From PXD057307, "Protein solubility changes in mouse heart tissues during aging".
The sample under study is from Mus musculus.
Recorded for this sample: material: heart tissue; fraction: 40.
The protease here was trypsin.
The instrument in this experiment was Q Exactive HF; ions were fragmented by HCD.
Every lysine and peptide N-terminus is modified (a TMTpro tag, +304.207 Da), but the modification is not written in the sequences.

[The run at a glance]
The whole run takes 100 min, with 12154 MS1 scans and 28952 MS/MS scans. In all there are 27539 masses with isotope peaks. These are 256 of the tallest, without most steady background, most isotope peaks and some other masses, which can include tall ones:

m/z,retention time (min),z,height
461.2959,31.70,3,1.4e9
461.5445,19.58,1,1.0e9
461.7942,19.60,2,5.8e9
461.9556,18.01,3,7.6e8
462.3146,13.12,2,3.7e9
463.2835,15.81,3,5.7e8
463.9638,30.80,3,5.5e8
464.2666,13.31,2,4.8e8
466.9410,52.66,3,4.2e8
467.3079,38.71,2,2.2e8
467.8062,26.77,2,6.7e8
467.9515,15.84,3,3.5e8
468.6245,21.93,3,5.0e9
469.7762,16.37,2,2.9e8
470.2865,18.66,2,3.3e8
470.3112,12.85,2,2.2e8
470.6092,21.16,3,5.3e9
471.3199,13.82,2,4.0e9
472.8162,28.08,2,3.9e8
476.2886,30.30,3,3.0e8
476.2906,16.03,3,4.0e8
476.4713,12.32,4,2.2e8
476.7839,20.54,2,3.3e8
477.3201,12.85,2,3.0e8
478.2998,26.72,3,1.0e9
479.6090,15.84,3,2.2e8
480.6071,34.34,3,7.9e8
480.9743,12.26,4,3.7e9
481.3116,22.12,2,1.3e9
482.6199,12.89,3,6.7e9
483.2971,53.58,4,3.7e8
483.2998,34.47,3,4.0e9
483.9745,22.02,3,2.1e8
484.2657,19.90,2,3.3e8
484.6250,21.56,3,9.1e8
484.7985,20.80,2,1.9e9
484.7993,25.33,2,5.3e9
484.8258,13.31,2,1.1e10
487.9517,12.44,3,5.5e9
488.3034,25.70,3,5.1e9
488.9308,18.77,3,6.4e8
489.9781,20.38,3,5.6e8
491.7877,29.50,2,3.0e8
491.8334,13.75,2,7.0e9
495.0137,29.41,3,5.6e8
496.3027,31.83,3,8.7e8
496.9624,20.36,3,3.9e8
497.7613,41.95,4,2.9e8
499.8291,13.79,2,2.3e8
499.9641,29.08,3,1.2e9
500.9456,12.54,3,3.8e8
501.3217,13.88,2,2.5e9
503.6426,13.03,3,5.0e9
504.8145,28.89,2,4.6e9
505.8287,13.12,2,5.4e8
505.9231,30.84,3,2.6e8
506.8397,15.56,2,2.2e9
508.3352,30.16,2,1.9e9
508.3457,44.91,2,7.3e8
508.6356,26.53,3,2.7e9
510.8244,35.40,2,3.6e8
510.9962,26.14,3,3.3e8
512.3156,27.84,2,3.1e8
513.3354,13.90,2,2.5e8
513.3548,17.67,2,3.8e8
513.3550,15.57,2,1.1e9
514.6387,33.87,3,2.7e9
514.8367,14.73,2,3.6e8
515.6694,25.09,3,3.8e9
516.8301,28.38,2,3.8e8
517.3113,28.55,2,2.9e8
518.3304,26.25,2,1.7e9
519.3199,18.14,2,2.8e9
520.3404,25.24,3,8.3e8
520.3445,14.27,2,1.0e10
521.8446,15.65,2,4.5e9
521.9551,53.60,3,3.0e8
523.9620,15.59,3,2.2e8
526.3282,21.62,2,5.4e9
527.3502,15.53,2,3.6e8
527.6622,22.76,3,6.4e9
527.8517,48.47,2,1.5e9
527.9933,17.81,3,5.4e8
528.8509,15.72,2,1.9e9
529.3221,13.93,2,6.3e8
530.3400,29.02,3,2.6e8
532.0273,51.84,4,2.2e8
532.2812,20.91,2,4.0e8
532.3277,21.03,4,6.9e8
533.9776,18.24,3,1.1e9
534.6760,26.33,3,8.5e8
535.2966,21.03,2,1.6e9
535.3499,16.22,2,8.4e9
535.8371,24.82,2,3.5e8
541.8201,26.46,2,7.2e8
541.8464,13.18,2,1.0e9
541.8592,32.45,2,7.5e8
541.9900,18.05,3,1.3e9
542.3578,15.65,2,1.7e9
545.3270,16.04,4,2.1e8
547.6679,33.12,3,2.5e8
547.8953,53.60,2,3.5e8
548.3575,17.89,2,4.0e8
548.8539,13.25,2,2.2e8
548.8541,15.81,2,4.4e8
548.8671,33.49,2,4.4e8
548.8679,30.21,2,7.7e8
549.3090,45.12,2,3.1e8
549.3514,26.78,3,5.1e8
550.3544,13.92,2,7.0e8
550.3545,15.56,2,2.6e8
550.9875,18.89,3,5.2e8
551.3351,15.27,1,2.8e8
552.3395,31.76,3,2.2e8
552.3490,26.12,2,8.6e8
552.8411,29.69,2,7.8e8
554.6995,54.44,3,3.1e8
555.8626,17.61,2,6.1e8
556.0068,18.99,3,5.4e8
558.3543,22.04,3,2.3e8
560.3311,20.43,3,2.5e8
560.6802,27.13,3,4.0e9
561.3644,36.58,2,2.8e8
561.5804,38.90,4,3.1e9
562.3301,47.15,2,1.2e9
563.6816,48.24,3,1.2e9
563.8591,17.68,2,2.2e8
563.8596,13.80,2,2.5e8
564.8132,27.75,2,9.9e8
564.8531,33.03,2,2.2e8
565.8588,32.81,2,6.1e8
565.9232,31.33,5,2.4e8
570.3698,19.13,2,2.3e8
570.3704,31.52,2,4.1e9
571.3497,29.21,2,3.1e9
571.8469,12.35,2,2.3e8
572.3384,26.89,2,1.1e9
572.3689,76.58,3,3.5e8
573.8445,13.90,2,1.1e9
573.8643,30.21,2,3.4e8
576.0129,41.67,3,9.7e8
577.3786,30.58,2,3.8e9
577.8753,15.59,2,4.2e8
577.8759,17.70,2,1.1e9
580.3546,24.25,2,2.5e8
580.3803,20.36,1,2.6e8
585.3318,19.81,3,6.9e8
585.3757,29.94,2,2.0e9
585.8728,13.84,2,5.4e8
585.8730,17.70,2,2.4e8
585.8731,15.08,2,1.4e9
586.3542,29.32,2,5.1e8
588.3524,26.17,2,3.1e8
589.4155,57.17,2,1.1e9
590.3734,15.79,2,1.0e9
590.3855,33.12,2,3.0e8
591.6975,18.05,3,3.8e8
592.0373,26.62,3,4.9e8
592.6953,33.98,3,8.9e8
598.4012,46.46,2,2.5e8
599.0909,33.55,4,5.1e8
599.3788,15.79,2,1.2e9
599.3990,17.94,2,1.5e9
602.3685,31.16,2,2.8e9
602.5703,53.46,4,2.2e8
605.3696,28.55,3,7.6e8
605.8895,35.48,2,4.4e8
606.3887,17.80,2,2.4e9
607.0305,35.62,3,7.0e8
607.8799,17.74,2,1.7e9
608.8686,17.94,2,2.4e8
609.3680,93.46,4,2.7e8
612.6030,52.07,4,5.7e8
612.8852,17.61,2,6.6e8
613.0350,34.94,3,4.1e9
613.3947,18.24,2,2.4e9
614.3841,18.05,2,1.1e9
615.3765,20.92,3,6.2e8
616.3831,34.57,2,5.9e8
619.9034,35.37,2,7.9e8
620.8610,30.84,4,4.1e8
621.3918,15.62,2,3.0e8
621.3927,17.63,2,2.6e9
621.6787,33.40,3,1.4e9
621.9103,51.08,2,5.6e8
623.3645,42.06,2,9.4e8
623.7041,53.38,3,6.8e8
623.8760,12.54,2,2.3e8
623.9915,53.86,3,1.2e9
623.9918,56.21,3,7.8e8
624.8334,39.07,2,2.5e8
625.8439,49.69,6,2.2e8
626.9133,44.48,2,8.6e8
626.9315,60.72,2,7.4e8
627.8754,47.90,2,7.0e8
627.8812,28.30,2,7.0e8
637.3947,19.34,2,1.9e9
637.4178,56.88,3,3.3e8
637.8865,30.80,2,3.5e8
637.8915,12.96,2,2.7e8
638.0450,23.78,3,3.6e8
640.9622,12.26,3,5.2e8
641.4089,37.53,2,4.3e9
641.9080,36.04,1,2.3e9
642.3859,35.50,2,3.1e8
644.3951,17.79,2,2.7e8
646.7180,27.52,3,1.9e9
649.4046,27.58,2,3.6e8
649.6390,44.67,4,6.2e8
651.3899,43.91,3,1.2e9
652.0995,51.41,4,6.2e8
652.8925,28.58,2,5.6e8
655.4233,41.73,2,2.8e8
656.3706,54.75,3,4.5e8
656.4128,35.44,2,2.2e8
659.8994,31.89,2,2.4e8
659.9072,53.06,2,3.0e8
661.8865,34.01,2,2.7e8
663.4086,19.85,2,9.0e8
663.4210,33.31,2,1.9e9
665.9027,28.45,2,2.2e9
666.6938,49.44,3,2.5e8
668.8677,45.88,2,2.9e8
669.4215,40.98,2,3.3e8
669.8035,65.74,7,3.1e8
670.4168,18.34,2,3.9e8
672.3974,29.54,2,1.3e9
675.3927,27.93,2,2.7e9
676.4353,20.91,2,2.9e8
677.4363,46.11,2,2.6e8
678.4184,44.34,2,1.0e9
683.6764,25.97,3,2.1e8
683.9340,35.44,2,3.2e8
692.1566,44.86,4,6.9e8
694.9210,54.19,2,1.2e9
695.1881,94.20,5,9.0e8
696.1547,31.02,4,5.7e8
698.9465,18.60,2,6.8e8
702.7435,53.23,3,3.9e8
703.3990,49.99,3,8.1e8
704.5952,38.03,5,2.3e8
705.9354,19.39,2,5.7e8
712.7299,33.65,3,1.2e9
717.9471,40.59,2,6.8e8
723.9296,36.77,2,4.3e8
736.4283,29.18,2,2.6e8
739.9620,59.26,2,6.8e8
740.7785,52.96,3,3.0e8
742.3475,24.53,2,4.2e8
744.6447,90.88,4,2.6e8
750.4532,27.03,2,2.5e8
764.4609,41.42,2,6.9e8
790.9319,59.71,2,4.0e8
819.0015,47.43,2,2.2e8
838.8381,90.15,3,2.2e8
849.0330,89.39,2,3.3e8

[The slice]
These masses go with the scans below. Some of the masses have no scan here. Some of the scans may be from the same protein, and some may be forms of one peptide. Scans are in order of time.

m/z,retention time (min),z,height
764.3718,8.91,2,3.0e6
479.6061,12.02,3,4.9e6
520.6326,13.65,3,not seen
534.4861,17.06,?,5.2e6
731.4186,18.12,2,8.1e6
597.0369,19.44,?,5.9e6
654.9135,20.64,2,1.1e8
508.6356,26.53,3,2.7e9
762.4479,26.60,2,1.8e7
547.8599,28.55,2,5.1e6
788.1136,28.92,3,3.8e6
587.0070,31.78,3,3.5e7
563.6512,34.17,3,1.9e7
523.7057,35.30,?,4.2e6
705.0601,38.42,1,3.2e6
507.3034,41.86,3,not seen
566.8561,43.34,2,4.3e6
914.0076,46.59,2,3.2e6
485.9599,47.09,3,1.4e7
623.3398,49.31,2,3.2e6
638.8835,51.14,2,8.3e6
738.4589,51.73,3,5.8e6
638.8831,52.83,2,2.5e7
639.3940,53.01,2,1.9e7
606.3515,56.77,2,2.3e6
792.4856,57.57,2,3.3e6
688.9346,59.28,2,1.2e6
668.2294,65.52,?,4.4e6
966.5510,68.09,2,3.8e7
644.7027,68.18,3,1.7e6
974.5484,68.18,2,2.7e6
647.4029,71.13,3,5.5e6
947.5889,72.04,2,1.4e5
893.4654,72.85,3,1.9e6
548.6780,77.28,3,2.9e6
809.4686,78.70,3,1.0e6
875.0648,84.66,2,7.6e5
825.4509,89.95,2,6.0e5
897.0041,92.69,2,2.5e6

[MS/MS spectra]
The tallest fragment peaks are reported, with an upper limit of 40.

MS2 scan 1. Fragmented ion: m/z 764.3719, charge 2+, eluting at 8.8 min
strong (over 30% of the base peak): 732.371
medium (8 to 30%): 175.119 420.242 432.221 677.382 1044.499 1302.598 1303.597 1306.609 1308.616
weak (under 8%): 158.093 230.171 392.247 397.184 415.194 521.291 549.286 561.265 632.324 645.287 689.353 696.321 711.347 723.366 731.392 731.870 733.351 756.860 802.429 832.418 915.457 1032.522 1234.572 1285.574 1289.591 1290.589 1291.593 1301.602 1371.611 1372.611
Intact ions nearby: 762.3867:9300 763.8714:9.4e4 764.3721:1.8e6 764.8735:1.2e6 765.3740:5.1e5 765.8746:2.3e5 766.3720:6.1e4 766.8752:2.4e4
Peak labels: {"y1 +R": 175.119, "y3 +QE": 432.221, "y4 +E": 561.265, "y6 +AT": 733.351, "y7 +V": 832.418, "b1 +D": 420.242, "b2 +E": 549.286, "b3 +M[+15.9949]": 696.321, "y1-NH3": 158.093, "y3-NH3": 415.194, "y5-NH3": 645.287, "y8-CH4SO": 915.457, "y9-CH4SO": 1044.499, "b3-CH4SO": 632.324, "b4-CH4SO": 731.392, "b5-CH4SO": 802.429, "b7-CH4SO": 1032.522, "a1": 392.247, "a2": 521.291, "parent-CH4SO^2+": 732.371}
Rank 1: DEM[+15.9949]VATEQER (99%)
From: Sarcoplasmic/endoplasmic reticulum calcium ATPase 2 (Atp2a2, O55143)

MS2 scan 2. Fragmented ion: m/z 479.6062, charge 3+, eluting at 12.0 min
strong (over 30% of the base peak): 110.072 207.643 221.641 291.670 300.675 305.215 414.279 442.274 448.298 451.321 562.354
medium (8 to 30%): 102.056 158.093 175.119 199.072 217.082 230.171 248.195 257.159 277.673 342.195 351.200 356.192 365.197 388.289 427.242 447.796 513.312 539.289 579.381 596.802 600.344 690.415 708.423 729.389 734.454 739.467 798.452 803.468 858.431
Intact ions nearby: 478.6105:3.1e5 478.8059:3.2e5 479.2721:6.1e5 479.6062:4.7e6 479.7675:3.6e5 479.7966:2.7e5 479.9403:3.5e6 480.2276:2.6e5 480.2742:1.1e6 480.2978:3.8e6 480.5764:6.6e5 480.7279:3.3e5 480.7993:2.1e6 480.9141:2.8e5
Peak labels: {"y1 +K": 451.321, "y2 +Q": 579.381, "y3 +E": 708.423, "b1 +H": 442.274, "b1^2+": 221.641, "b2 +A": 513.312, "b2^2+": 257.159, "b3 +S": 600.344, "b3^2+": 300.675, "b4 +E": 729.389, "b4^2+": 365.197, "b5 +E": 858.431, "y2-NH3": 562.354, "y3-H2O": 690.415, "b3-H2O^2+": 291.670, "b4-H2O^2+": 356.192, "a1": 414.279, "internal-SE-H2O": 199.072, "internal-SE": 217.082, "imm. E": 102.056, "imm. H": 110.072, "cleaved tag": 305.215}
Rank 1: HASEEQK (99%)
From: Short/branched chain specific acyl-CoA dehydrogenase, mitochondrial (Acadsb, Q9DBL1)

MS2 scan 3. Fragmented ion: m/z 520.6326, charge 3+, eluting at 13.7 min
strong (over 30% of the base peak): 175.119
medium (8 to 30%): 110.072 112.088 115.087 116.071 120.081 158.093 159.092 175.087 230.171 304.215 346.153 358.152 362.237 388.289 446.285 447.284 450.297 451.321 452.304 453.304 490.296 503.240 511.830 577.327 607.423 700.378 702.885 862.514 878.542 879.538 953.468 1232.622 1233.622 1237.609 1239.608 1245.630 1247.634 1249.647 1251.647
Peak labels: {"y1 +R": 175.119, "y2 +K": 607.423, "y2^2+": 304.215, "b1 +G": 362.237, "b2 +Q": 490.296, "b3 +S": 577.327, "b6 +FND": 953.468, "y1-NH3": 158.093, "imm. R-NH3": 112.088, "imm. F": 120.081}
Rank 1: GQSFNDKR (95%)
From: Isoform 3 of Disks large homolog 1 (Dlg1, Q811D0-3)

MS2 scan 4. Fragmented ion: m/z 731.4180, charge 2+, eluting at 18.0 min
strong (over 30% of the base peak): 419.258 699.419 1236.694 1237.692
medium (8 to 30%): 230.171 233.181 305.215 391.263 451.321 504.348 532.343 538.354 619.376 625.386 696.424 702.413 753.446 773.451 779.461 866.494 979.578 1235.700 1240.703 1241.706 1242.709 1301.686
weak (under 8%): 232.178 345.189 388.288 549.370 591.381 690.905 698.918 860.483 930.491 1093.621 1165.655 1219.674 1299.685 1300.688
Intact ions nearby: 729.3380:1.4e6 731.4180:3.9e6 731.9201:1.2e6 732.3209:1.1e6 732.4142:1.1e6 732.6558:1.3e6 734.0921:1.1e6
Peak labels: {"y1 +K": 451.321, "y2 +S": 538.354, "y3 +S": 625.386, "y4 +A": 696.424, "y6 +SM[+15.9949]": 930.491, "b1 +N": 419.258, "b2 +I": 532.343, "b3 +S": 619.376, "y5-CH4SO": 779.461, "y6-CH4SO": 866.494, "y7-CH4SO": 979.578, "b4-CH4SO": 702.413, "b5-CH4SO": 773.451, "b6-CH4SO": 860.483, "a1": 391.263, "a2": 504.348, "a3": 591.381, "parent-CH4SO^2+": 699.419, "cleaved tag": 305.215}
Rank 1: NISM[+15.9949]ASSK (99%)
From: Talin-2 (Tln2, Q71LX4)

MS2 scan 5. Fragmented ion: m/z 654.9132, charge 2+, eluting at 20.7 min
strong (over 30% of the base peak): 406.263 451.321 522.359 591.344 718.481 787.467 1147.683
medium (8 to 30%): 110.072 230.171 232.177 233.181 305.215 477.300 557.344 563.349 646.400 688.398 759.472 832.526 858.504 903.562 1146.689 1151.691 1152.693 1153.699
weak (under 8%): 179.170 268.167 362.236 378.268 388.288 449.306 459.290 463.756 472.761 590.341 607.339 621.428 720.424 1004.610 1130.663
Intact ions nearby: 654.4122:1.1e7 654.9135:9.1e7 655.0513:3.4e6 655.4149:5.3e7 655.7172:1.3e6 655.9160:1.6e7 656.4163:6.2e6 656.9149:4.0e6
Peak labels: {"y1 +K": 451.321, "y2 +A": 522.359, "y3 +V": 621.428, "y4 +P": 718.481, "y5 +N": 832.526, "y6 +A": 903.562, "b1 +T": 406.263, "b2 +A": 477.300, "b3 +N": 591.344, "b4 +P": 688.398, "b5 +V": 787.467, "b6 +A": 858.504, "b2-H2O": 459.290, "a1": 378.268, "a2": 449.306, "a3": 563.349, "a5": 759.472, "parent-NH3^2+": 646.400, "internal-PVA": 268.167, "cleaved tag": 305.215}
Rank 1: TANPVAK (99%)
From: Talin-2 (Tln2, Q71LX4)

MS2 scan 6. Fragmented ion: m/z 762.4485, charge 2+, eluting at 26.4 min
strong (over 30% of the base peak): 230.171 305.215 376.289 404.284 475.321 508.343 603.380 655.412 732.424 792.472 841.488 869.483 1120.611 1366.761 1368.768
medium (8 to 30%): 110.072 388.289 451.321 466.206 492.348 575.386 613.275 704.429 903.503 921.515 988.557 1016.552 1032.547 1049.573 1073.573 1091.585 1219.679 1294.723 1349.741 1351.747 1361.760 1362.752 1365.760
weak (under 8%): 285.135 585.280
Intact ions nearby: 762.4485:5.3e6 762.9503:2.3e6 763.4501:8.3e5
Peak labels: {"y1 +K": 451.321, "y2 +G": 508.343, "y3 +F": 655.412, "y4 +H": 792.472, "y5 +E": 921.515, "y6 +Q": 1049.573, "y7 +A": 1120.611, "b1 +V": 404.284, "b2 +A": 475.321, "b3 +Q": 603.380, "b4 +E": 732.424, "b5 +H": 869.483, "b6 +F": 1016.552, "b7 +G": 1073.573, "y5-H2O": 903.503, "y6-NH3": 1032.547, "a1": 376.289, "a3": 575.386, "a4": 704.429, "a5": 841.488, "a6": 988.557, "internal-HF": 285.135, "internal-AQEH": 466.206, "imm. H": 110.072, "cleaved tag": 305.215}
Rank 1: VAQEHFGK (99%)
From: Serotransferrin (Tf, Q921I1) (or a close relative)

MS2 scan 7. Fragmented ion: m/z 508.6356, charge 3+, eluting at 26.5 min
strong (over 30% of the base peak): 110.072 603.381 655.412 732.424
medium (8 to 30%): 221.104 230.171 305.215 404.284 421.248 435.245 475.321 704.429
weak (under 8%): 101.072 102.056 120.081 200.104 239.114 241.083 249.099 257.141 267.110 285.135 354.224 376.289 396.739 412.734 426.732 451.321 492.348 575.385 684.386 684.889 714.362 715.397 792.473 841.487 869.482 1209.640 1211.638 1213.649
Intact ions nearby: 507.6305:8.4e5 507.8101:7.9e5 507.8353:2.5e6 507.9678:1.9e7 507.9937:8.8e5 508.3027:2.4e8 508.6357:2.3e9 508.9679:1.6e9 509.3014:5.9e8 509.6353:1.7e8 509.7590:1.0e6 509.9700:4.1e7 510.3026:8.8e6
Same neutral mass as scan 6, at another charge and at about the same time. Recurring here: that scan's b1, b2, b3, b4, b5, y1, y3 and y4.
Peak labels: {"y1 +K": 451.321, "y3 +FG": 655.412, "y4 +H": 792.473, "y4^2+": 396.739, "b1 +V": 404.284, "b2 +A": 475.321, "b3 +Q": 603.381, "b4 +E": 732.424, "b5 +H": 869.482, "b5^2+": 435.245, "b4-NH3": 715.397, "b5-NH3^2+": 426.732, "a1": 376.289, "a3": 575.385, "a4": 704.429, "a5": 841.487, "internal-AQ": 200.104, "internal-EH-CO": 239.114, "internal-EH-H2O": 249.099, "internal-HF-CO": 257.141, "internal-EH": 267.110, "internal-HF": 285.135, "imm. Q": 101.072, "imm. E": 102.056, "imm. H": 110.072, "imm. F": 120.081, "cleaved tag": 305.215}
Rank 1: VAQEHFGK (99%)
From: Serotransferrin (Tf, Q921I1) (or a close relative)

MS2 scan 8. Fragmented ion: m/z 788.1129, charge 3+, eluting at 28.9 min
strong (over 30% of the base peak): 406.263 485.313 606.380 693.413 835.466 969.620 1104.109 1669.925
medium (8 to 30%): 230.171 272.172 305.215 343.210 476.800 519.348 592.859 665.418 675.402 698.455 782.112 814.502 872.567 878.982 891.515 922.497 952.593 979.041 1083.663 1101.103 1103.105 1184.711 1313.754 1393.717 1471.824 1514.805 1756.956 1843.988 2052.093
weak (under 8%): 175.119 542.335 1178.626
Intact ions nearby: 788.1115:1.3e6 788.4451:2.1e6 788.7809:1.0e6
Peak labels: {"y1 +R": 175.119, "y2 +P": 272.172, "y3 +A": 343.210, "y5 +PK": 872.567, "y6 +P": 969.620, "y6^2+": 485.313, "y7 +N": 1083.663, "y7^2+": 542.335, "y8 +T": 1184.711, "y8^2+": 592.859, "y9 +E": 1313.754, "y11 +GT": 1471.824, "y13 +PT": 1669.925, "y13^2+": 835.466, "y14 +S": 1756.956, "y14^2+": 878.982, "y15 +S": 1843.988, "y15^2+": 922.497, "y16^2+ +L": 979.041, "b1 +T": 406.263, "b2 +L": 519.348, "b3 +S": 606.380, "b4 +S": 693.413, "b6 +PT": 891.515, "b9 +GTE": 1178.626, "b11 +TN": 1393.717, "y6-NH3": 952.593, "y6-NH3^2+": 476.800, "b4-H2O": 675.402, "a4": 665.418, "parent-H2O^3+": 782.112, "internal-PPKA": 698.455, "cleaved tag": 305.215}
Rank 1: TLSSPTGTETNPPKAPR (99%)
From: Cordon-bleu protein-like 1 (Cobll1, Q3UMF0)

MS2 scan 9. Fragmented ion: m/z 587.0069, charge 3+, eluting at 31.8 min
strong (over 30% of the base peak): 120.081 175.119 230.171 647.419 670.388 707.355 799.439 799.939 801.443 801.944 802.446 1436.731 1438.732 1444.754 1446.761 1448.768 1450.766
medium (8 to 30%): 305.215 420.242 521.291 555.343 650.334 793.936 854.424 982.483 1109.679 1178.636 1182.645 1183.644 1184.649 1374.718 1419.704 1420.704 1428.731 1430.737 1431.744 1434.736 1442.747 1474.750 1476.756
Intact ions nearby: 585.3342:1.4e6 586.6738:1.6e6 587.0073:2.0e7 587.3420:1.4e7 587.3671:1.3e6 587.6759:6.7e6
Peak labels: {"y1 +R": 175.119, "y7": 1109.679, "y7^2+": 555.343, "y9^2+ +TE": 670.388, "b1 +D": 420.242, "b2 +T": 521.291, "b3 +E": 650.334, "b4 +G": 707.355, "b5 +F": 854.424, "b6 +Q": 982.483, "y3-NH3": 647.419, "imm. F": 120.081, "cleaved tag": 305.215}
Rank 1: DTEGFQIGKR (99%)
From: Short/branched chain specific acyl-CoA dehydrogenase, mitochondrial (Acadsb, Q9DBL1)

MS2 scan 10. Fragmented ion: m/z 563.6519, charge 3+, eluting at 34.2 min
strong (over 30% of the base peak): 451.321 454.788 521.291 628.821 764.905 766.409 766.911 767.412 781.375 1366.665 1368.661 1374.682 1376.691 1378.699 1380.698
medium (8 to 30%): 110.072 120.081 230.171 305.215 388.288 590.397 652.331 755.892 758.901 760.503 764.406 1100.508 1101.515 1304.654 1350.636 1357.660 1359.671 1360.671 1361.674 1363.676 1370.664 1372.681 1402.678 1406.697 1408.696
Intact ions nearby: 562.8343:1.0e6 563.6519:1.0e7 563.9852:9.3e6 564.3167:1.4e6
Peak labels: {"y1 +K": 451.321, "y5^2+": 454.788, "b2 +SE": 521.291, "b3 +M": 652.331, "b4 +E": 781.375, "y2-NH3": 590.397, "y4-NH3": 760.503, "cleaved tag": 305.215}
Rank 1: SEMEMGLRK (99%)
From: Hexokinase-1 (Hk1, P17710)

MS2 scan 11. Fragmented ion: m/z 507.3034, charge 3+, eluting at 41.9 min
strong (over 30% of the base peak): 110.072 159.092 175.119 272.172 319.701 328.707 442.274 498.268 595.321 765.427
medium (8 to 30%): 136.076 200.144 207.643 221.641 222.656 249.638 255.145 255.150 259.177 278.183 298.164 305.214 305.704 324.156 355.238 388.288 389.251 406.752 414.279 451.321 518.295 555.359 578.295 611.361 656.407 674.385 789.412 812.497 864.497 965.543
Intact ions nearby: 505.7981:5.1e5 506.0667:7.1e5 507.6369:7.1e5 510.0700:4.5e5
Peak labels: {"y1 +R": 175.119, "y2 +P": 272.172, "y4 +PE": 498.268, "y4^2+": 249.638, "y5 +P": 595.321, "y5^2+": 298.164, "y7 +GL": 765.427, "y8 +V": 864.497, "y9 +T": 965.543, "b1 +H": 442.274, "b1^2+": 221.641, "b2 +L": 555.359, "b2^2+": 278.183, "b3 +T": 656.407, "b3^2+": 328.707, "b5 +VG": 812.497, "b5^2+": 406.752, "y2-NH3": 255.145, "y5-NH3": 578.295, "b3-H2O^2+": 319.701, "a1": 414.279, "internal-PPE": 324.156, "imm. H": 110.072, "cleaved tag": 305.214}
Rank 1: HLTVGLPPEPR (99%)
From: Phosphorylase b kinase regulatory subunit alpha, skeletal muscle isoform (Phka1, P18826)

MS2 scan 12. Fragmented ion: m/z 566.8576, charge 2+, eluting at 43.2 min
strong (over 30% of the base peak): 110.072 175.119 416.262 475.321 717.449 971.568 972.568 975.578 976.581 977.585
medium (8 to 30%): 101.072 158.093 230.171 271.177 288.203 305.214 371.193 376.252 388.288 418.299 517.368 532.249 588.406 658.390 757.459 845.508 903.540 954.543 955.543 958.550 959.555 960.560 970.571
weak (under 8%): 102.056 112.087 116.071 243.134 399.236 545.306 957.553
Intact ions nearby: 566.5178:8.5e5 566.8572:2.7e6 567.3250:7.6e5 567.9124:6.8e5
Peak labels: {"y1 +R": 175.119, "y2 +L": 288.203, "y3 +Q": 416.262, "y4 +E": 545.306, "y5 +L": 658.390, "y6 +V": 757.459, "b1 +A": 376.252, "b2 +V": 475.321, "b3 +L": 588.406, "b4 +E": 717.449, "b5 +Q": 845.508, "y1-NH3": 158.093, "y2-NH3": 271.177, "y3-NH3": 399.236, "internal-LEQ": 371.193, "imm. Q": 101.072, "imm. E": 102.056, "imm. R-NH3": 112.087, "cleaved tag": 305.214}
Rank 1: AVLEQLR (99%)
From: Double-stranded RNA-binding protein Staufen homolog 1 (Stau1, Q9Z108)

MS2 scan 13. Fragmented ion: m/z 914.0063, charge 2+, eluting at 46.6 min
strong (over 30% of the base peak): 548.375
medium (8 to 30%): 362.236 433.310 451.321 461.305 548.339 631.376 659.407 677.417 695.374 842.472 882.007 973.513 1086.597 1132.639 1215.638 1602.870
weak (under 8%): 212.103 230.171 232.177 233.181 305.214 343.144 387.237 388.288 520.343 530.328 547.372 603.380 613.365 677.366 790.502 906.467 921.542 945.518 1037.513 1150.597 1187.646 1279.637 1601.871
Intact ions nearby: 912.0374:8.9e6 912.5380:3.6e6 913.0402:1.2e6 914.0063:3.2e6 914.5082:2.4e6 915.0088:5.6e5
Peak labels: {"y1 +K": 451.321, "y2 +P": 548.375, "y3 +E": 677.417, "y4 +L": 790.502, "y5 +M": 921.542, "y7 +PN": 1132.639, "b1 +G": 362.236, "b2 +V": 461.305, "b3 +S": 548.339, "b4 +M[+15.9949]": 695.374, "b6 +PN": 906.467, "b7 +M": 1037.513, "b8 +L": 1150.597, "b9 +E": 1279.637, "y3-H2O": 659.407, "b3-H2O": 530.328, "b4-CH4SO": 631.376, "b4-H2O": 677.366, "b6-CH4SO": 842.472, "b7-CH4SO": 973.513, "b8-CH4SO": 1086.597, "b9-CH4SO": 1215.638, "a2": 433.310, "a3": 520.343, "parent-CH4SO^2+": 882.007, "internal-PN": 212.103, "internal-PNM": 343.144, "cleaved tag": 305.214}
Rank 1: GVSM[+15.9949]PNMLEPK (99%)
From: Actin-binding LIM protein 1 (Ablim1, Q8K4G5)

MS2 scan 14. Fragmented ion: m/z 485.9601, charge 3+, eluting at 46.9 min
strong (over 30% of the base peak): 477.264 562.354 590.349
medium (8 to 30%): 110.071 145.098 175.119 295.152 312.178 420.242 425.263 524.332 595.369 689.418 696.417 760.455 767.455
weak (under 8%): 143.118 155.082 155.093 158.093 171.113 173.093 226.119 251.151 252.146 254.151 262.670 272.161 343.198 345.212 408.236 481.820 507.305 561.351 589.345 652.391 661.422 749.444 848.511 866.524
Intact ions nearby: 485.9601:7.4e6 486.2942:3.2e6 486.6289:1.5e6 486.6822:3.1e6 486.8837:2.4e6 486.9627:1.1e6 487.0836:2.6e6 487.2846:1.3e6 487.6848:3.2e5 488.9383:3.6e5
Peak labels: {"y1 +R": 175.119, "y2 +H": 312.178, "y3 +L": 425.263, "y4 +V": 524.332, "y4^2+": 262.670, "y5 +A": 595.369, "y6 +T": 696.417, "y7 +A": 767.455, "y8 +V": 866.524, "b1 +D": 420.242, "b2 +G": 477.264, "b3 +L": 590.349, "b4 +V": 689.418, "b5 +A": 760.455, "y1-NH3": 158.093, "y2-NH3": 295.152, "y3-NH3": 408.236, "y4-NH3": 507.305, "y7-H2O": 749.444, "y8-H2O": 848.511, "a3": 562.354, "a4": 661.422, "internal-GL-CO": 143.118, "internal-AT-CO": 145.098, "internal-AT-H2O": 155.082, "internal-GL": 171.113, "internal-AT": 173.093, "internal-LH": 251.151, "internal-VAT-H2O": 254.151, "internal-VAT": 272.161, "internal-VATA": 343.198, "imm. H": 110.071}
Rank 1: DGLVATAVLHR (99%)
From: Plexin-B2 (Plxnb2, B2RXS4)

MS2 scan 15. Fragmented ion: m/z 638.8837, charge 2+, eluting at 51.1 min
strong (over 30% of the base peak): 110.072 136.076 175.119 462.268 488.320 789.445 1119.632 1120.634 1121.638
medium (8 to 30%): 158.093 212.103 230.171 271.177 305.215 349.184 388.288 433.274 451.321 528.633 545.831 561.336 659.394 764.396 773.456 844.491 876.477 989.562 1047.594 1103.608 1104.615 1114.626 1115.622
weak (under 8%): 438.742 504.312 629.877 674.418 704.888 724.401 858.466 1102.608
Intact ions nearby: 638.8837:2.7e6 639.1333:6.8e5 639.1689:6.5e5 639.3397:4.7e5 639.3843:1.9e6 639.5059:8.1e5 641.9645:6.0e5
Peak labels: {"y1 +R": 175.119, "y4 +SLL": 488.320, "y7 +GID": 773.456, "y8 +A": 844.491, "b1 +Q": 433.274, "b2 +A": 504.312, "b3 +G": 561.336, "b4 +I": 674.418, "b5 +D": 789.445, "b6 +S": 876.477, "b7 +L": 989.562, "y1-NH3": 158.093, "y2-NH3": 271.177, "b6-H2O": 858.466, "parent-H2O^2+": 629.877, "cleaved tag": 305.215}
Rank 1: QAGIDSLLR (99%)
From: Trafficking protein particle complex subunit 4 (Trappc4, Q9ES56)

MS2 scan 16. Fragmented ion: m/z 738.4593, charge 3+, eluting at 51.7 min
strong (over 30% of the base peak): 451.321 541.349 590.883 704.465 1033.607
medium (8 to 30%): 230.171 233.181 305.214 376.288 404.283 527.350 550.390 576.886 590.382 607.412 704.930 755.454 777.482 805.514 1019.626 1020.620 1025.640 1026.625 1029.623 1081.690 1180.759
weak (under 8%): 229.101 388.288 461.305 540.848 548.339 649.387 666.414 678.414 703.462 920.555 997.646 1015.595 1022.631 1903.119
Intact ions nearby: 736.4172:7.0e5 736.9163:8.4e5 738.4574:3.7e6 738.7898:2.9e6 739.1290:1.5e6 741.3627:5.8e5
Peak labels: {"y1 +K": 451.321, "y2 +V": 550.390, "y3 +G": 607.412, "y4 +P": 704.465, "y5 +T": 805.514, "y7 +PM": 1033.607, "b1 +V": 404.283, "b2 +G": 461.305, "b3 +S": 548.339, "b4 +T": 649.387, "b5 +K": 1081.690, "b5^2+": 541.349, "b6 +V": 1180.759, "b6^2+": 590.883, "b8^2+ +PM": 704.930, "b9^2+ +T": 755.454, "y3-NH3": 590.382, "y7-H2O": 1015.595, "a1": 376.288, "internal-PM": 229.101, "internal-GSTK": 678.414, "cleaved tag": 305.214}
Rank 1: VGSTKVPMTPGVK (99%)
From: Sarcoplasmic/endoplasmic reticulum calcium ATPase 2 (Atp2a2, O55143)

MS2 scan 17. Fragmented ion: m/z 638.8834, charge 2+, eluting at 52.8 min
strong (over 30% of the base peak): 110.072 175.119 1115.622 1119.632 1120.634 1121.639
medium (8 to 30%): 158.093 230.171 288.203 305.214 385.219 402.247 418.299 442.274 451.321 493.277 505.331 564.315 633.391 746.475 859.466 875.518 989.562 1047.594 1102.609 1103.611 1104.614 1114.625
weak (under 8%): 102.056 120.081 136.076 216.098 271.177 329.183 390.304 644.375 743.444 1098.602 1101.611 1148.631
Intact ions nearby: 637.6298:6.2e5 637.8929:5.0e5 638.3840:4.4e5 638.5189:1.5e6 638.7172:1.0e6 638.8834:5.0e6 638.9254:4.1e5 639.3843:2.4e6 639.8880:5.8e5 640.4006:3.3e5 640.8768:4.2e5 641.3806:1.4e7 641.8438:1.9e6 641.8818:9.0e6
Peak labels: {"y1 +R": 175.119, "y2 +L": 288.203, "y3 +N": 402.247, "y5 +LE": 644.375, "y7 +SQ": 859.466, "b1 +L": 418.299, "b2 +S": 505.331, "b3 +Q": 633.391, "b4 +L": 746.475, "b5 +E": 875.518, "b6 +N": 989.562, "y1-NH3": 158.093, "y2-NH3": 271.177, "y3-NH3": 385.219, "a1": 390.304, "internal-SQL": 329.183, "imm. E": 102.056, "cleaved tag": 305.214}
Rank 1: LSQLENLR (99%)
From: ATP synthase subunit s, mitochondrial (Dmac2l, Q9CRA7)

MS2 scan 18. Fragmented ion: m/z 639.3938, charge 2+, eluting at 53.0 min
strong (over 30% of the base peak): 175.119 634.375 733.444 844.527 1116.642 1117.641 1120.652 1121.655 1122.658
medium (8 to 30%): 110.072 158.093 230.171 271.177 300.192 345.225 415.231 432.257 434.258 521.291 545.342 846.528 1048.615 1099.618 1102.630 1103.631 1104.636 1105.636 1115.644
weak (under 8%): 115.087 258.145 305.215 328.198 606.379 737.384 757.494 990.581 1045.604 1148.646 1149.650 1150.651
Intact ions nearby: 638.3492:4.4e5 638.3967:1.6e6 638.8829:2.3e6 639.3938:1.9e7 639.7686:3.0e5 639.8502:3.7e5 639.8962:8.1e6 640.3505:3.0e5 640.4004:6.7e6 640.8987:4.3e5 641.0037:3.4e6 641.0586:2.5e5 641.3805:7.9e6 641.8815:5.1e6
Peak labels: {"y1 +R": 175.119, "y3 +GL": 345.225, "y4 +S": 432.257, "y5 +I": 545.342, "y7 +LV": 757.494, "y8 +S": 844.527, "b1 +E": 434.258, "b2 +S": 521.291, "b3 +L": 634.375, "b4 +V": 733.444, "b5 +I": 846.528, "b7 +SG": 990.581, "y1-NH3": 158.093, "y2-NH3": 271.177, "y3-NH3": 328.198, "y4-NH3": 415.231, "a3": 606.379, "internal-ISG": 258.145, "internal-SLV": 300.192, "cleaved tag": 305.215}
Rank 1: ESLVISGLR (99%)
From: Insulin receptor (Insr, P15208)

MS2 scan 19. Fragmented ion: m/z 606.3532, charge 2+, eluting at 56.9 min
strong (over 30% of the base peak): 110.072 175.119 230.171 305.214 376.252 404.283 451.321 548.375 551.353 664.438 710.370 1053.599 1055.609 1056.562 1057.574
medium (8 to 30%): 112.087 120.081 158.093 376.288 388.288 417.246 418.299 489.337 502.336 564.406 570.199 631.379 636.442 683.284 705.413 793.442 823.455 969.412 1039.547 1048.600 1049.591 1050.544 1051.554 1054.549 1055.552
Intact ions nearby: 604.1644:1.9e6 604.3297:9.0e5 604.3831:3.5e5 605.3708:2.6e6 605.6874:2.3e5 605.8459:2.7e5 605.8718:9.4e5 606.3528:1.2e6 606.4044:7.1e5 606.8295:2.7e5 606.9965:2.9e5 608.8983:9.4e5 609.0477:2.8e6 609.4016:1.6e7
Peak labels: {"y1 +R": 175.119, "y4 +ILT": 502.336, "y5 +E": 631.379, "b3 +FEE": 710.370, "b4 +I": 823.455, "y1-NH3": 158.093, "imm. R-NH3": 112.087, "imm. F": 120.081, "cleaved tag": 305.214}
Rank 1: FEEILTR (98%)
From: Creatine kinase M-type (Ckm, P07310)

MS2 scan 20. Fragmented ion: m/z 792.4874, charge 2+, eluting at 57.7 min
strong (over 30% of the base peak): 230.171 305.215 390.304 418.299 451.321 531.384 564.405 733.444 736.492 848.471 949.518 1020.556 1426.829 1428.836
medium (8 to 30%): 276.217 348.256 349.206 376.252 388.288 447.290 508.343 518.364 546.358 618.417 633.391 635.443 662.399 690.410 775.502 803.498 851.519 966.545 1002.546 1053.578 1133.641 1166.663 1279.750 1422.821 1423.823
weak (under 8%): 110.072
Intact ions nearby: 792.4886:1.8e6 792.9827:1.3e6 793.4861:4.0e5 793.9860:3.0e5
Peak labels: {"y1 +K": 451.321, "y2 +L": 564.405, "y3 +A": 635.443, "y4 +T": 736.492, "y5 +D": 851.519, "y6 +D": 966.545, "y7 +S": 1053.578, "y8 +L": 1166.663, "b1 +I": 418.299, "b2 +L": 531.384, "b3 +S": 618.417, "b4 +D": 733.444, "b5 +D": 848.471, "b6 +T": 949.518, "b7 +A": 1020.556, "b8 +L": 1133.641, "b7-H2O": 1002.546, "a1": 390.304, "cleaved tag": 305.215}
Rank 1: ILSDDTALK (90%)
From: UV excision repair protein RAD23 homolog B (Rad23b, P54728)

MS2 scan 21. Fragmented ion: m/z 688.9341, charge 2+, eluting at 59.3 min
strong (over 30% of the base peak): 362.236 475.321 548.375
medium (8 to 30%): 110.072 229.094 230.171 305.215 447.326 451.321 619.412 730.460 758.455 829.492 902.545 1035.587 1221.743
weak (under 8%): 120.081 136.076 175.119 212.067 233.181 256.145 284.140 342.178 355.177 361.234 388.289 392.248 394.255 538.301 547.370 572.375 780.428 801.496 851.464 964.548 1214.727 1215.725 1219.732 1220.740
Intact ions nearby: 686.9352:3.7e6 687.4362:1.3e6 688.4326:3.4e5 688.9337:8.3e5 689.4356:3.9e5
Peak labels: {"y1 +K": 451.321, "y2 +P": 548.375, "y3 +A": 619.412, "y5 +PW": 902.545, "b1 +G": 362.236, "b2 +L": 475.321, "b3 +P": 572.375, "b4 +W": 758.455, "b5 +A": 829.492, "a2": 447.326, "a4": 730.460, "a5": 801.496, "internal-PW-CO": 256.145, "internal-PW": 284.140, "internal-PWA": 355.177, "cleaved tag": 305.215}
Rank 1: GLPWAPK (99%)
From: Striatin-interacting protein 1 (Strip1, Q8C079) (or a close relative)

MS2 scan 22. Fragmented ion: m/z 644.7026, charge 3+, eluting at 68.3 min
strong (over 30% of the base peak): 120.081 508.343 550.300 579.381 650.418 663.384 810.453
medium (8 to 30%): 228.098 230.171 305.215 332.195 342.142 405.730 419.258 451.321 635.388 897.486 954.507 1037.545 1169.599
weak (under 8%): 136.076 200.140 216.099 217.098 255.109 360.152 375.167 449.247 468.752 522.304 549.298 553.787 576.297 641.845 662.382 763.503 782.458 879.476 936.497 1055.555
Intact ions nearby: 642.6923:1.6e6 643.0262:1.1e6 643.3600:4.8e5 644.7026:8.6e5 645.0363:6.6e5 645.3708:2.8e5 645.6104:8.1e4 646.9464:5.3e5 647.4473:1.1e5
Peak labels: {"y1 +K": 451.321, "y2 +G": 508.343, "y3 +A": 579.381, "y4 +A": 650.418, "y5 +I": 763.503, "b1 +N": 419.258, "b2 +M": 550.300, "b3 +L": 663.384, "b4 +F": 810.453, "b5 +S": 897.486, "b6 +G": 954.507, "b7 +T": 1055.555, "b8 +N": 1169.599, "b5-H2O": 879.476, "b6-H2O": 936.497, "b7-H2O": 1037.545, "a2": 522.304, "a3": 635.388, "a4": 782.458, "internal-TN": 216.099, "internal-SGTN": 360.152, "imm. F": 120.081, "cleaved tag": 305.215}
Rank 1: NMLFSGTNIAAGK (99%)
From: Sarcoplasmic/endoplasmic reticulum calcium ATPase 2 (Atp2a2, O55143) (or a close relative)

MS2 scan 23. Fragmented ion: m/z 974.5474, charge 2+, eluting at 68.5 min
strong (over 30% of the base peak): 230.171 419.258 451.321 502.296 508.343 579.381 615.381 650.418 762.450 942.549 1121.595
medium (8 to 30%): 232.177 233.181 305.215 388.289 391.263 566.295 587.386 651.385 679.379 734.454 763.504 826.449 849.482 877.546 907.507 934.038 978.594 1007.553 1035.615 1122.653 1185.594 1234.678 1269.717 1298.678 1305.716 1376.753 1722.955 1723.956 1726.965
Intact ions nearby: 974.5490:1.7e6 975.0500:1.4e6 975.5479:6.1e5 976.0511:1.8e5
Compared with scan 22, the neutral mass is about 15.99 Da heavier. The peaks in common include scan 22's b1, y1, y2, y3, y4 and y5. Moved by the same mass: scan 22's b2 to 566.295, b3 to 679.379, b4 to 826.449, b8 to 1185.594.
Peak labels: {"y1 +K": 451.321, "y2 +G": 508.343, "y3 +A": 579.381, "y4 +A": 650.418, "y5 +I": 763.504, "y6 +N": 877.546, "y7 +T": 978.594, "y8 +G": 1035.615, "y9 +S": 1122.653, "y10 +F": 1269.717, "b1 +N": 419.258, "b2 +M[+15.9949]": 566.295, "b3 +L": 679.379, "b4 +F": 826.449, "b8": 1185.594, "b9 +I": 1298.678, "b2-CH4SO": 502.296, "b3-CH4SO": 615.381, "b4-CH4SO": 762.450, "b5-CH4SO": 849.482, "b7-CH4SO": 1007.553, "b8-CH4SO": 1121.595, "b9-CH4SO": 1234.678, "b10-CH4SO": 1305.716, "b11-CH4SO": 1376.753, "a1": 391.263, "a3": 651.385, "parent-CH4SO^2+": 942.549, "cleaved tag": 305.215}
Rank 1: NM[+15.9949]LFSGTNIAAGK (99%)
From: Sarcoplasmic/endoplasmic reticulum calcium ATPase 2 (Atp2a2, O55143) (or a close relative)

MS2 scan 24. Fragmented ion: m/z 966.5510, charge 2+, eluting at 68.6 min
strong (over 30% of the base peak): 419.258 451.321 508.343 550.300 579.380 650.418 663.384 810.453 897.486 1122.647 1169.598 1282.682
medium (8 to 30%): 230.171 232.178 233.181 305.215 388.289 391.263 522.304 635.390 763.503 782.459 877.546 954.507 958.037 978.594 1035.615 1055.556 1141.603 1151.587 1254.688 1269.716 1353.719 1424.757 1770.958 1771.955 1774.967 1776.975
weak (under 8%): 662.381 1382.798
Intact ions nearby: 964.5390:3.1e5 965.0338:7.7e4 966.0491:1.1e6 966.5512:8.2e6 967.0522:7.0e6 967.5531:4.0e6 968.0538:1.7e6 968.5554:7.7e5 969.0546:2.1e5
Same neutral mass as scan 22, in a different charge state and at about the same time. The peaks in common include that scan's b6, b7, b8, y1, y2, y3, y4 and y5.
Peak labels: {"y1 +K": 451.321, "y2 +G": 508.343, "y3 +A": 579.380, "y4 +A": 650.418, "y5 +I": 763.503, "y6 +N": 877.546, "y7 +T": 978.594, "y8 +G": 1035.615, "y9 +S": 1122.647, "y10 +F": 1269.716, "y11 +L": 1382.798, "b1 +N": 419.258, "b2 +M": 550.300, "b3 +L": 663.384, "b4 +F": 810.453, "b5 +S": 897.486, "b6 +G": 954.507, "b7 +T": 1055.556, "b8 +N": 1169.598, "b9 +I": 1282.682, "b10 +A": 1353.719, "b11 +A": 1424.757, "b8-H2O": 1151.587, "a1": 391.263, "a2": 522.304, "a3": 635.390, "a4": 782.459, "a8": 1141.603, "a9": 1254.688, "parent-NH3^2+": 958.037, "cleaved tag": 305.215}
Rank 1: NMLFSGTNIAAGK (99%)
From: Sarcoplasmic/endoplasmic reticulum calcium ATPase 2 (Atp2a2, O55143) (or a close relative)

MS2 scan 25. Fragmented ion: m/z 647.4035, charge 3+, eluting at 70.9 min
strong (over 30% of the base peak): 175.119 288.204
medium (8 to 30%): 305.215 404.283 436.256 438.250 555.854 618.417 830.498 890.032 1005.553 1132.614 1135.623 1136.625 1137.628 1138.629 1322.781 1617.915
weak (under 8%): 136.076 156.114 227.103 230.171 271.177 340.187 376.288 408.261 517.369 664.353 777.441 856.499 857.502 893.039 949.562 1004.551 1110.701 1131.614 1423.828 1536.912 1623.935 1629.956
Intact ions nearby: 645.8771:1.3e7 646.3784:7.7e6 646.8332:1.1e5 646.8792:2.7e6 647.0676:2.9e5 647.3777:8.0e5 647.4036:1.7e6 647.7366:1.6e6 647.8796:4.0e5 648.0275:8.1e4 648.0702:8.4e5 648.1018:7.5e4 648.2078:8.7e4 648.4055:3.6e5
Peak labels: {"y1 +R": 175.119, "y2 +L": 288.204, "y6": 1110.701, "y6^2+": 555.854, "y8 +PD": 1322.781, "y9 +T": 1423.828, "y10 +L": 1536.912, "b1 +V": 404.283, "b2 +L": 517.369, "b3 +T": 618.417, "b5 +PD": 830.498, "y2-NH3": 271.177, "a1": 376.288, "imm. Y": 136.076, "cleaved tag": 305.215}
Rank 1: VLTPDLYNKLR (99%)
From: Creatine kinase M-type (Ckm, P07310)

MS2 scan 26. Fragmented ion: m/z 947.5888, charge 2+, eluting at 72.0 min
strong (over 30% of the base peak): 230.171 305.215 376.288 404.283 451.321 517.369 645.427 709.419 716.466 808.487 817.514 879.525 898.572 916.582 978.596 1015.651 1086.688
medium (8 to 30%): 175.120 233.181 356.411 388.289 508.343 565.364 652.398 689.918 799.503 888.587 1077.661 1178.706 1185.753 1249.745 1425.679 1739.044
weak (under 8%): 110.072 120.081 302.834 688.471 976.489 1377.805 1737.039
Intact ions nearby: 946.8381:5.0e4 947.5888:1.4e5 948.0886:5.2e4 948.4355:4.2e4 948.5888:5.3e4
Peak labels: {"y1 +K": 451.321, "y2 +G": 508.343, "y3 +G": 565.364, "y4 +S": 652.398, "y5 +G": 709.419, "y6 +V": 808.487, "y7 +A": 879.525, "y8 +V": 978.596, "y9 +V": 1077.661, "y10 +T": 1178.706, "y11 +A": 1249.745, "y12 +Q": 1377.805, "b1 +V": 404.283, "b2 +L": 517.369, "b3 +Q": 645.427, "b4 +A": 716.466, "b5 +T": 817.514, "b6 +V": 916.582, "b7 +V": 1015.651, "b8 +A": 1086.688, "b9 +V": 1185.753, "b5-H2O": 799.503, "b6-H2O": 898.572, "a1": 376.288, "a4": 688.471, "a6": 888.587, "cleaved tag": 305.215}
Rank 1: VLQATVVAVGSGGK (99%)
From: 10 kDa heat shock protein, mitochondrial (Hspe1, Q64433)

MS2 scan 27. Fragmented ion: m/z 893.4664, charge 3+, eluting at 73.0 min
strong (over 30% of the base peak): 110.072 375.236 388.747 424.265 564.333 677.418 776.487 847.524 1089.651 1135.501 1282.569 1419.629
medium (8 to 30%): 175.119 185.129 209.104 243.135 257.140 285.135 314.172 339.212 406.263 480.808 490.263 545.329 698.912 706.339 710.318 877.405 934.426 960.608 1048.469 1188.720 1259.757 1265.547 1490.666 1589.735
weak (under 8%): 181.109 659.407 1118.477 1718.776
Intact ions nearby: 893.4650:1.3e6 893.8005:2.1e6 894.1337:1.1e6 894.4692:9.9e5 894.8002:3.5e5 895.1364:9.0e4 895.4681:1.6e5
Peak labels: {"y1 +R": 175.119, "y3 +LS": 375.236, "y4 +D": 490.263, "y6 +SE": 706.339, "y8 +GN": 877.405, "y9 +G": 934.426, "y10 +N": 1048.469, "y11 +S": 1135.501, "y12 +F": 1282.569, "y13 +H": 1419.629, "y13^2+": 710.318, "y14 +A": 1490.666, "y15 +V": 1589.735, "y16 +E": 1718.776, "b1 +T": 406.263, "b3 +GT": 564.333, "b4 +I": 677.418, "b5 +V": 776.487, "b6 +A": 847.524, "b7 +L": 960.608, "b8 +E": 1089.651, "b9 +V": 1188.720, "b10 +A": 1259.757, "b11^2+ +H": 698.912, "y11-NH3": 1118.477, "y12-NH3": 1265.547, "b4-H2O": 659.407, "internal-AH-CO": 181.109, "internal-AL": 185.129, "internal-AH": 209.104, "internal-LE": 243.135, "internal-HF-CO": 257.140, "internal-HF": 285.135, "internal-ALE": 314.172, "imm. H": 110.072}
Rank 1: TGTIVALEVAHFSNGGNSEDLSR (99%)
From: Xanthine dehydrogenase/oxidase (Xdh, Q00519)

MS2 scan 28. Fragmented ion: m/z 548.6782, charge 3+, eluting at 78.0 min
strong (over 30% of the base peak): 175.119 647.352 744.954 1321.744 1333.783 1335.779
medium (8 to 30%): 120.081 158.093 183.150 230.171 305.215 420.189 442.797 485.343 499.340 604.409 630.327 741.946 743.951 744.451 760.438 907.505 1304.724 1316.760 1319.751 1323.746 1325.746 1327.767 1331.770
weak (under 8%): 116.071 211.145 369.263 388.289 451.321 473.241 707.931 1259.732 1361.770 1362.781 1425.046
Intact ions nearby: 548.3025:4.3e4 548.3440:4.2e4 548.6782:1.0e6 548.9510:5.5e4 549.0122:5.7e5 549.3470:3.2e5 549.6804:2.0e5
Peak labels: {"y1 +R": 175.119, "y5": 647.352, "y6 +L": 760.438, "y7 +F": 907.505, "b1^2+ +K": 369.263, "b2^2+ +F": 442.797, "b3^2+ +L": 499.340, "b5^2+ +PL": 604.409, "y1-NH3": 158.093, "y3-NH3": 420.189, "y5-NH3": 630.327, "internal-PLFD": 473.241, "imm. F": 120.081, "cleaved tag": 305.215}
Rank 1: KFLPLFDR (99%)
From: 10 kDa heat shock protein, mitochondrial (Hspe1, Q64433)

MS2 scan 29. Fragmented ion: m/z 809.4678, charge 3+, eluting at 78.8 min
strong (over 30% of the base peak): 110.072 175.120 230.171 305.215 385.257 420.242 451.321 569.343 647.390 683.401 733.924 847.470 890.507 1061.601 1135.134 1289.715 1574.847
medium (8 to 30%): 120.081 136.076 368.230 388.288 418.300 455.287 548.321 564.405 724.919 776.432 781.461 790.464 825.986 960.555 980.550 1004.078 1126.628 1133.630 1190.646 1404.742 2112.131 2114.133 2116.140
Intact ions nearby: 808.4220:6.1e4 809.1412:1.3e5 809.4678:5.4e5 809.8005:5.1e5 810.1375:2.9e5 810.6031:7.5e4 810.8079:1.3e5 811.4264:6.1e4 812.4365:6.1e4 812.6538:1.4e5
Peak labels: {"y1 +R": 175.120, "y3 +PI": 385.257, "y4 +Y": 548.321, "y5 +V": 647.390, "y6 +E": 776.432, "y7 +A": 847.470, "y8 +I": 960.555, "y9 +T": 1061.601, "y10 +E": 1190.646, "y11 +V": 1289.715, "y12 +D": 1404.742, "y14 +GI": 1574.847, "y15^2+ +K": 1004.078, "b1 +D": 420.242, "b3^2+ +KG": 455.287, "b5^2+ +ID": 569.343, "b7^2+ +VE": 683.401, "b8^2+ +T": 733.924, "b9^2+ +I": 790.464, "b10^2+ +A": 825.986, "b11^2+ +E": 890.507, "y3-NH3": 368.230, "b8-H2O^2+": 724.919, "b9-H2O^2+": 781.461, "imm. Y": 136.076, "cleaved tag": 305.215}
Rank 1: DKGIDVETIAEVYPIR (99%)
From: Phosphorylase b kinase regulatory subunit alpha, skeletal muscle isoform (Phka1, P18826)

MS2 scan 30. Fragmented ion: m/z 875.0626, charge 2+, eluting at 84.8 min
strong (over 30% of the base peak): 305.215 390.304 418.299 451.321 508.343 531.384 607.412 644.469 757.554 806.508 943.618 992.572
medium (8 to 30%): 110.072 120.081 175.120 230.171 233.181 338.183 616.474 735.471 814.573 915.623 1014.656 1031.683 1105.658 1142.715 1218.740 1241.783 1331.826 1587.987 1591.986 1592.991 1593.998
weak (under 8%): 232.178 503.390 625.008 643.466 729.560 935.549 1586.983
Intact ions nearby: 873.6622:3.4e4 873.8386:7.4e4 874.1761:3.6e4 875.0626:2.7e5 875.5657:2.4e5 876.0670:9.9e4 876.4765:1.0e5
Peak labels: {"y1 +K": 451.321, "y2 +G": 508.343, "y3 +V": 607.412, "y4 +Q": 735.471, "y5 +A": 806.508, "y6 +E": 935.549, "y7 +G": 992.572, "y8 +L": 1105.658, "y9 +L": 1218.740, "y10 +L": 1331.826, "b1 +I": 418.299, "b2 +L": 531.384, "b3 +L": 644.469, "b4 +L": 757.554, "b5 +G": 814.573, "b6 +E": 943.618, "b7 +A": 1014.656, "b8 +Q": 1142.715, "b9 +V": 1241.783, "a1": 390.304, "a2": 503.390, "a3": 616.474, "a4": 729.560, "a6": 915.623, "cleaved tag": 305.215}
Rank 1: ILLLGEAQVGK (99%)
From: Mitochondrial Rho GTPase 2 (Rhot2, Q8JZN7)

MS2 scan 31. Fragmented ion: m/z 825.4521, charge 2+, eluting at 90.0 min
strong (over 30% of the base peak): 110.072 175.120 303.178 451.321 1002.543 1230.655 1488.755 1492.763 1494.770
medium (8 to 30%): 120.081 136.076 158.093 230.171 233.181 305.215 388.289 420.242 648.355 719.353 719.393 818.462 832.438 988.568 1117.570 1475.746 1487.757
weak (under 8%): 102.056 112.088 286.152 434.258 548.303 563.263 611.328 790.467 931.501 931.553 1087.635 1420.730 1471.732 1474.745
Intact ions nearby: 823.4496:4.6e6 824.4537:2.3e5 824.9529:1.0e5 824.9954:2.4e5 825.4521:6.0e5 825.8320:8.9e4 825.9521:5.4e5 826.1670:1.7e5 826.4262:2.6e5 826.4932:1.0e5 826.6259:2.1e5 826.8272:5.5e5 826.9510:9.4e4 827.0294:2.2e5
Peak labels: {"y1 +R": 175.120, "y3 +GA": 303.178, "y5 +ME": 563.263, "y7 +GV": 719.353, "y8 +L": 832.438, "y9 +V": 931.501, "y10 +A": 1002.543, "y11 +D": 1117.570, "y12 +L": 1230.655, "b1 +D": 420.242, "b3 +LD": 648.355, "b4 +A": 719.393, "b5 +V": 818.462, "b6 +L": 931.553, "b7 +G": 988.568, "b8 +V": 1087.635, "y1-NH3": 158.093, "y3-NH3": 286.152, "a5": 790.467, "imm. E": 102.056, "imm. R-NH3": 112.088, "cleaved tag": 305.215}
Rank 1: DLDAVLGVMEGAR (99%)
From: 5'-3' exonuclease PLD4 (Pld4, Q8BG07)

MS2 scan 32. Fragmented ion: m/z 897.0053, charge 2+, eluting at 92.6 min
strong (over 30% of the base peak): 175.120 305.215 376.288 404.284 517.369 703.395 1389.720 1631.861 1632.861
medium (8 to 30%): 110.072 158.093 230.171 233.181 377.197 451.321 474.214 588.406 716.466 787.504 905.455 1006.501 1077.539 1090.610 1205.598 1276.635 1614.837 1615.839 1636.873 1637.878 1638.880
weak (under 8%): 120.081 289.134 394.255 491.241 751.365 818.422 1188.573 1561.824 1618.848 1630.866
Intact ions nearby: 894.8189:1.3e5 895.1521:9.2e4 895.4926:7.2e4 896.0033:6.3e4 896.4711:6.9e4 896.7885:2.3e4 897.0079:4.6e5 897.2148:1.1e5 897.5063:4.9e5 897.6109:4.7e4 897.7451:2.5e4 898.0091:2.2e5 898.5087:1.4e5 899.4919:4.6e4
Peak labels: {"y1 +R": 175.120, "y3 +AM": 377.197, "y4 +N": 491.241, "y6 +LV": 703.395, "y7 +D": 818.422, "y8 +S": 905.455, "y9 +T": 1006.501, "y10 +A": 1077.539, "y11 +Q": 1205.598, "y12 +A": 1276.635, "y13 +L": 1389.720, "b1 +V": 404.284, "b2 +L": 517.369, "b3 +A": 588.406, "b4 +Q": 716.466, "b5 +A": 787.504, "b8 +TSD": 1090.610, "y1-NH3": 158.093, "y2-NH3": 289.134, "y4-NH3": 474.214, "y11-NH3": 1188.573, "a1": 376.288, "cleaved tag": 305.215}
Rank 1: VLAQATSDLVNAMR (99%)
From: Talin-2 (Tln2, Q71LX4)

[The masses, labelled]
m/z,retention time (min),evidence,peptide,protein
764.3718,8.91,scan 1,DEM[+15.9949]VATEQER,Atp2a2
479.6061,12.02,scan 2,HASEEQK,Acadsb
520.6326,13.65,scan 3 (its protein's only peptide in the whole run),GQSFNDKR,Dlg1 (rests on one peptide)
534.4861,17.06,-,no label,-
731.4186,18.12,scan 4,NISM[+15.9949]ASSK,Tln2
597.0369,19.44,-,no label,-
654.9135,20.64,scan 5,TANPVAK,Tln2
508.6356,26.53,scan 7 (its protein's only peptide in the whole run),VAQEHFGK,Tf (or a close relative) (rests on one peptide)
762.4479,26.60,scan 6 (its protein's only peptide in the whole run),VAQEHFGK,Tf (or a close relative) (rests on one peptide)
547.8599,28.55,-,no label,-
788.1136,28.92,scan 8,TLSSPTGTETNPPKAPR,Cobll1
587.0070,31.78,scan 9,DTEGFQIGKR,Acadsb
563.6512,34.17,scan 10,SEMEMGLRK,Hk1
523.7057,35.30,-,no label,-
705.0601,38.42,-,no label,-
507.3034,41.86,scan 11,HLTVGLPPEPR,Phka1
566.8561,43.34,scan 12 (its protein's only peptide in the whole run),AVLEQLR,Stau1 (rests on one peptide)
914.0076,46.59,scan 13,GVSM[+15.9949]PNMLEPK,Ablim1
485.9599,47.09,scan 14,DGLVATAVLHR,Plxnb2
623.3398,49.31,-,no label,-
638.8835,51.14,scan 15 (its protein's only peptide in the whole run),QAGIDSLLR,Trappc4 (rests on one peptide)
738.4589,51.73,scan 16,VGSTKVPMTPGVK,Atp2a2
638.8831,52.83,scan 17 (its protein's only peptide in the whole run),LSQLENLR,Dmac2l (rests on one peptide)
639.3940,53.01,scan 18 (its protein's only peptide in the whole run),ESLVISGLR,Insr (rests on one peptide)
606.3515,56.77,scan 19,FEEILTR,Ckm
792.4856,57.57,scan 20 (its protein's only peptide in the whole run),ILSDDTALK,Rad23b (rests on one peptide)
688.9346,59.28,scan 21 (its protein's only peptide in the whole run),GLPWAPK,Strip1 (or a close relative) (rests on one peptide)
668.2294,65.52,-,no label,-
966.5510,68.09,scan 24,NMLFSGTNIAAGK,Atp2a2 (or a close relative)
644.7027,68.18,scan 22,NMLFSGTNIAAGK,Atp2a2 (or a close relative)
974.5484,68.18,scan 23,NM[+15.9949]LFSGTNIAAGK,Atp2a2 (or a close relative)
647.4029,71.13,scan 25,VLTPDLYNKLR,Ckm
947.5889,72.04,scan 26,VLQATVVAVGSGGK,Hspe1
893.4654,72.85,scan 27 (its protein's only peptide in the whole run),TGTIVALEVAHFSNGGNSEDLSR,Xdh (rests on one peptide)
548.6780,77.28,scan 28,KFLPLFDR,Hspe1
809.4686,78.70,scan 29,DKGIDVETIAEVYPIR,Phka1
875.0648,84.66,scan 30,ILLLGEAQVGK,Rhot2
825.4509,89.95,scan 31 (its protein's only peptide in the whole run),DLDAVLGVMEGAR,Pld4 (rests on one peptide)
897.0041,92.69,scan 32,VLAQATSDLVNAMR,Tln2

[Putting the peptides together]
- Scans 1, 16, 22, 23 and 24: 3 peptides of Sarcoplasmic/endoplasmic reticulum calcium ATPase 2 (Atp2a2, O55143). These scans cover residues 206-218, 237-246 and 529-541 of its 1044 residues. 1 of the peptides could also come from a close relative.
- Scans 2 and 9: 2 peptides of Short/branched chain specific acyl-CoA dehydrogenase, mitochondrial (Acadsb, Q9DBL1). These scans cover residues 153-159 and 240-249 of its 432 residues.
- Scans 4, 5 and 32: 3 peptides of Talin-2 (Tln2, Q71LX4). These scans cover residues 832-845, 1310-1317 and 1519-1525 of its 2375 residues.
- Scans 11 and 29: 2 peptides of Phosphorylase b kinase regulatory subunit alpha, skeletal muscle isoform (Phka1, P18826). These scans cover residues 457-472 and 854-864 of its 1241 residues.
- Scans 19 and 25: 2 peptides of Creatine kinase M-type (Ckm, P07310). These scans cover residues 33-43 and 308-314 of its 381 residues.
- Scans 26 and 28: 2 peptides of 10 kDa heat shock protein, mitochondrial (Hspe1, Q64433). These scans cover residues 8-15 and 41-54 of its 102 residues.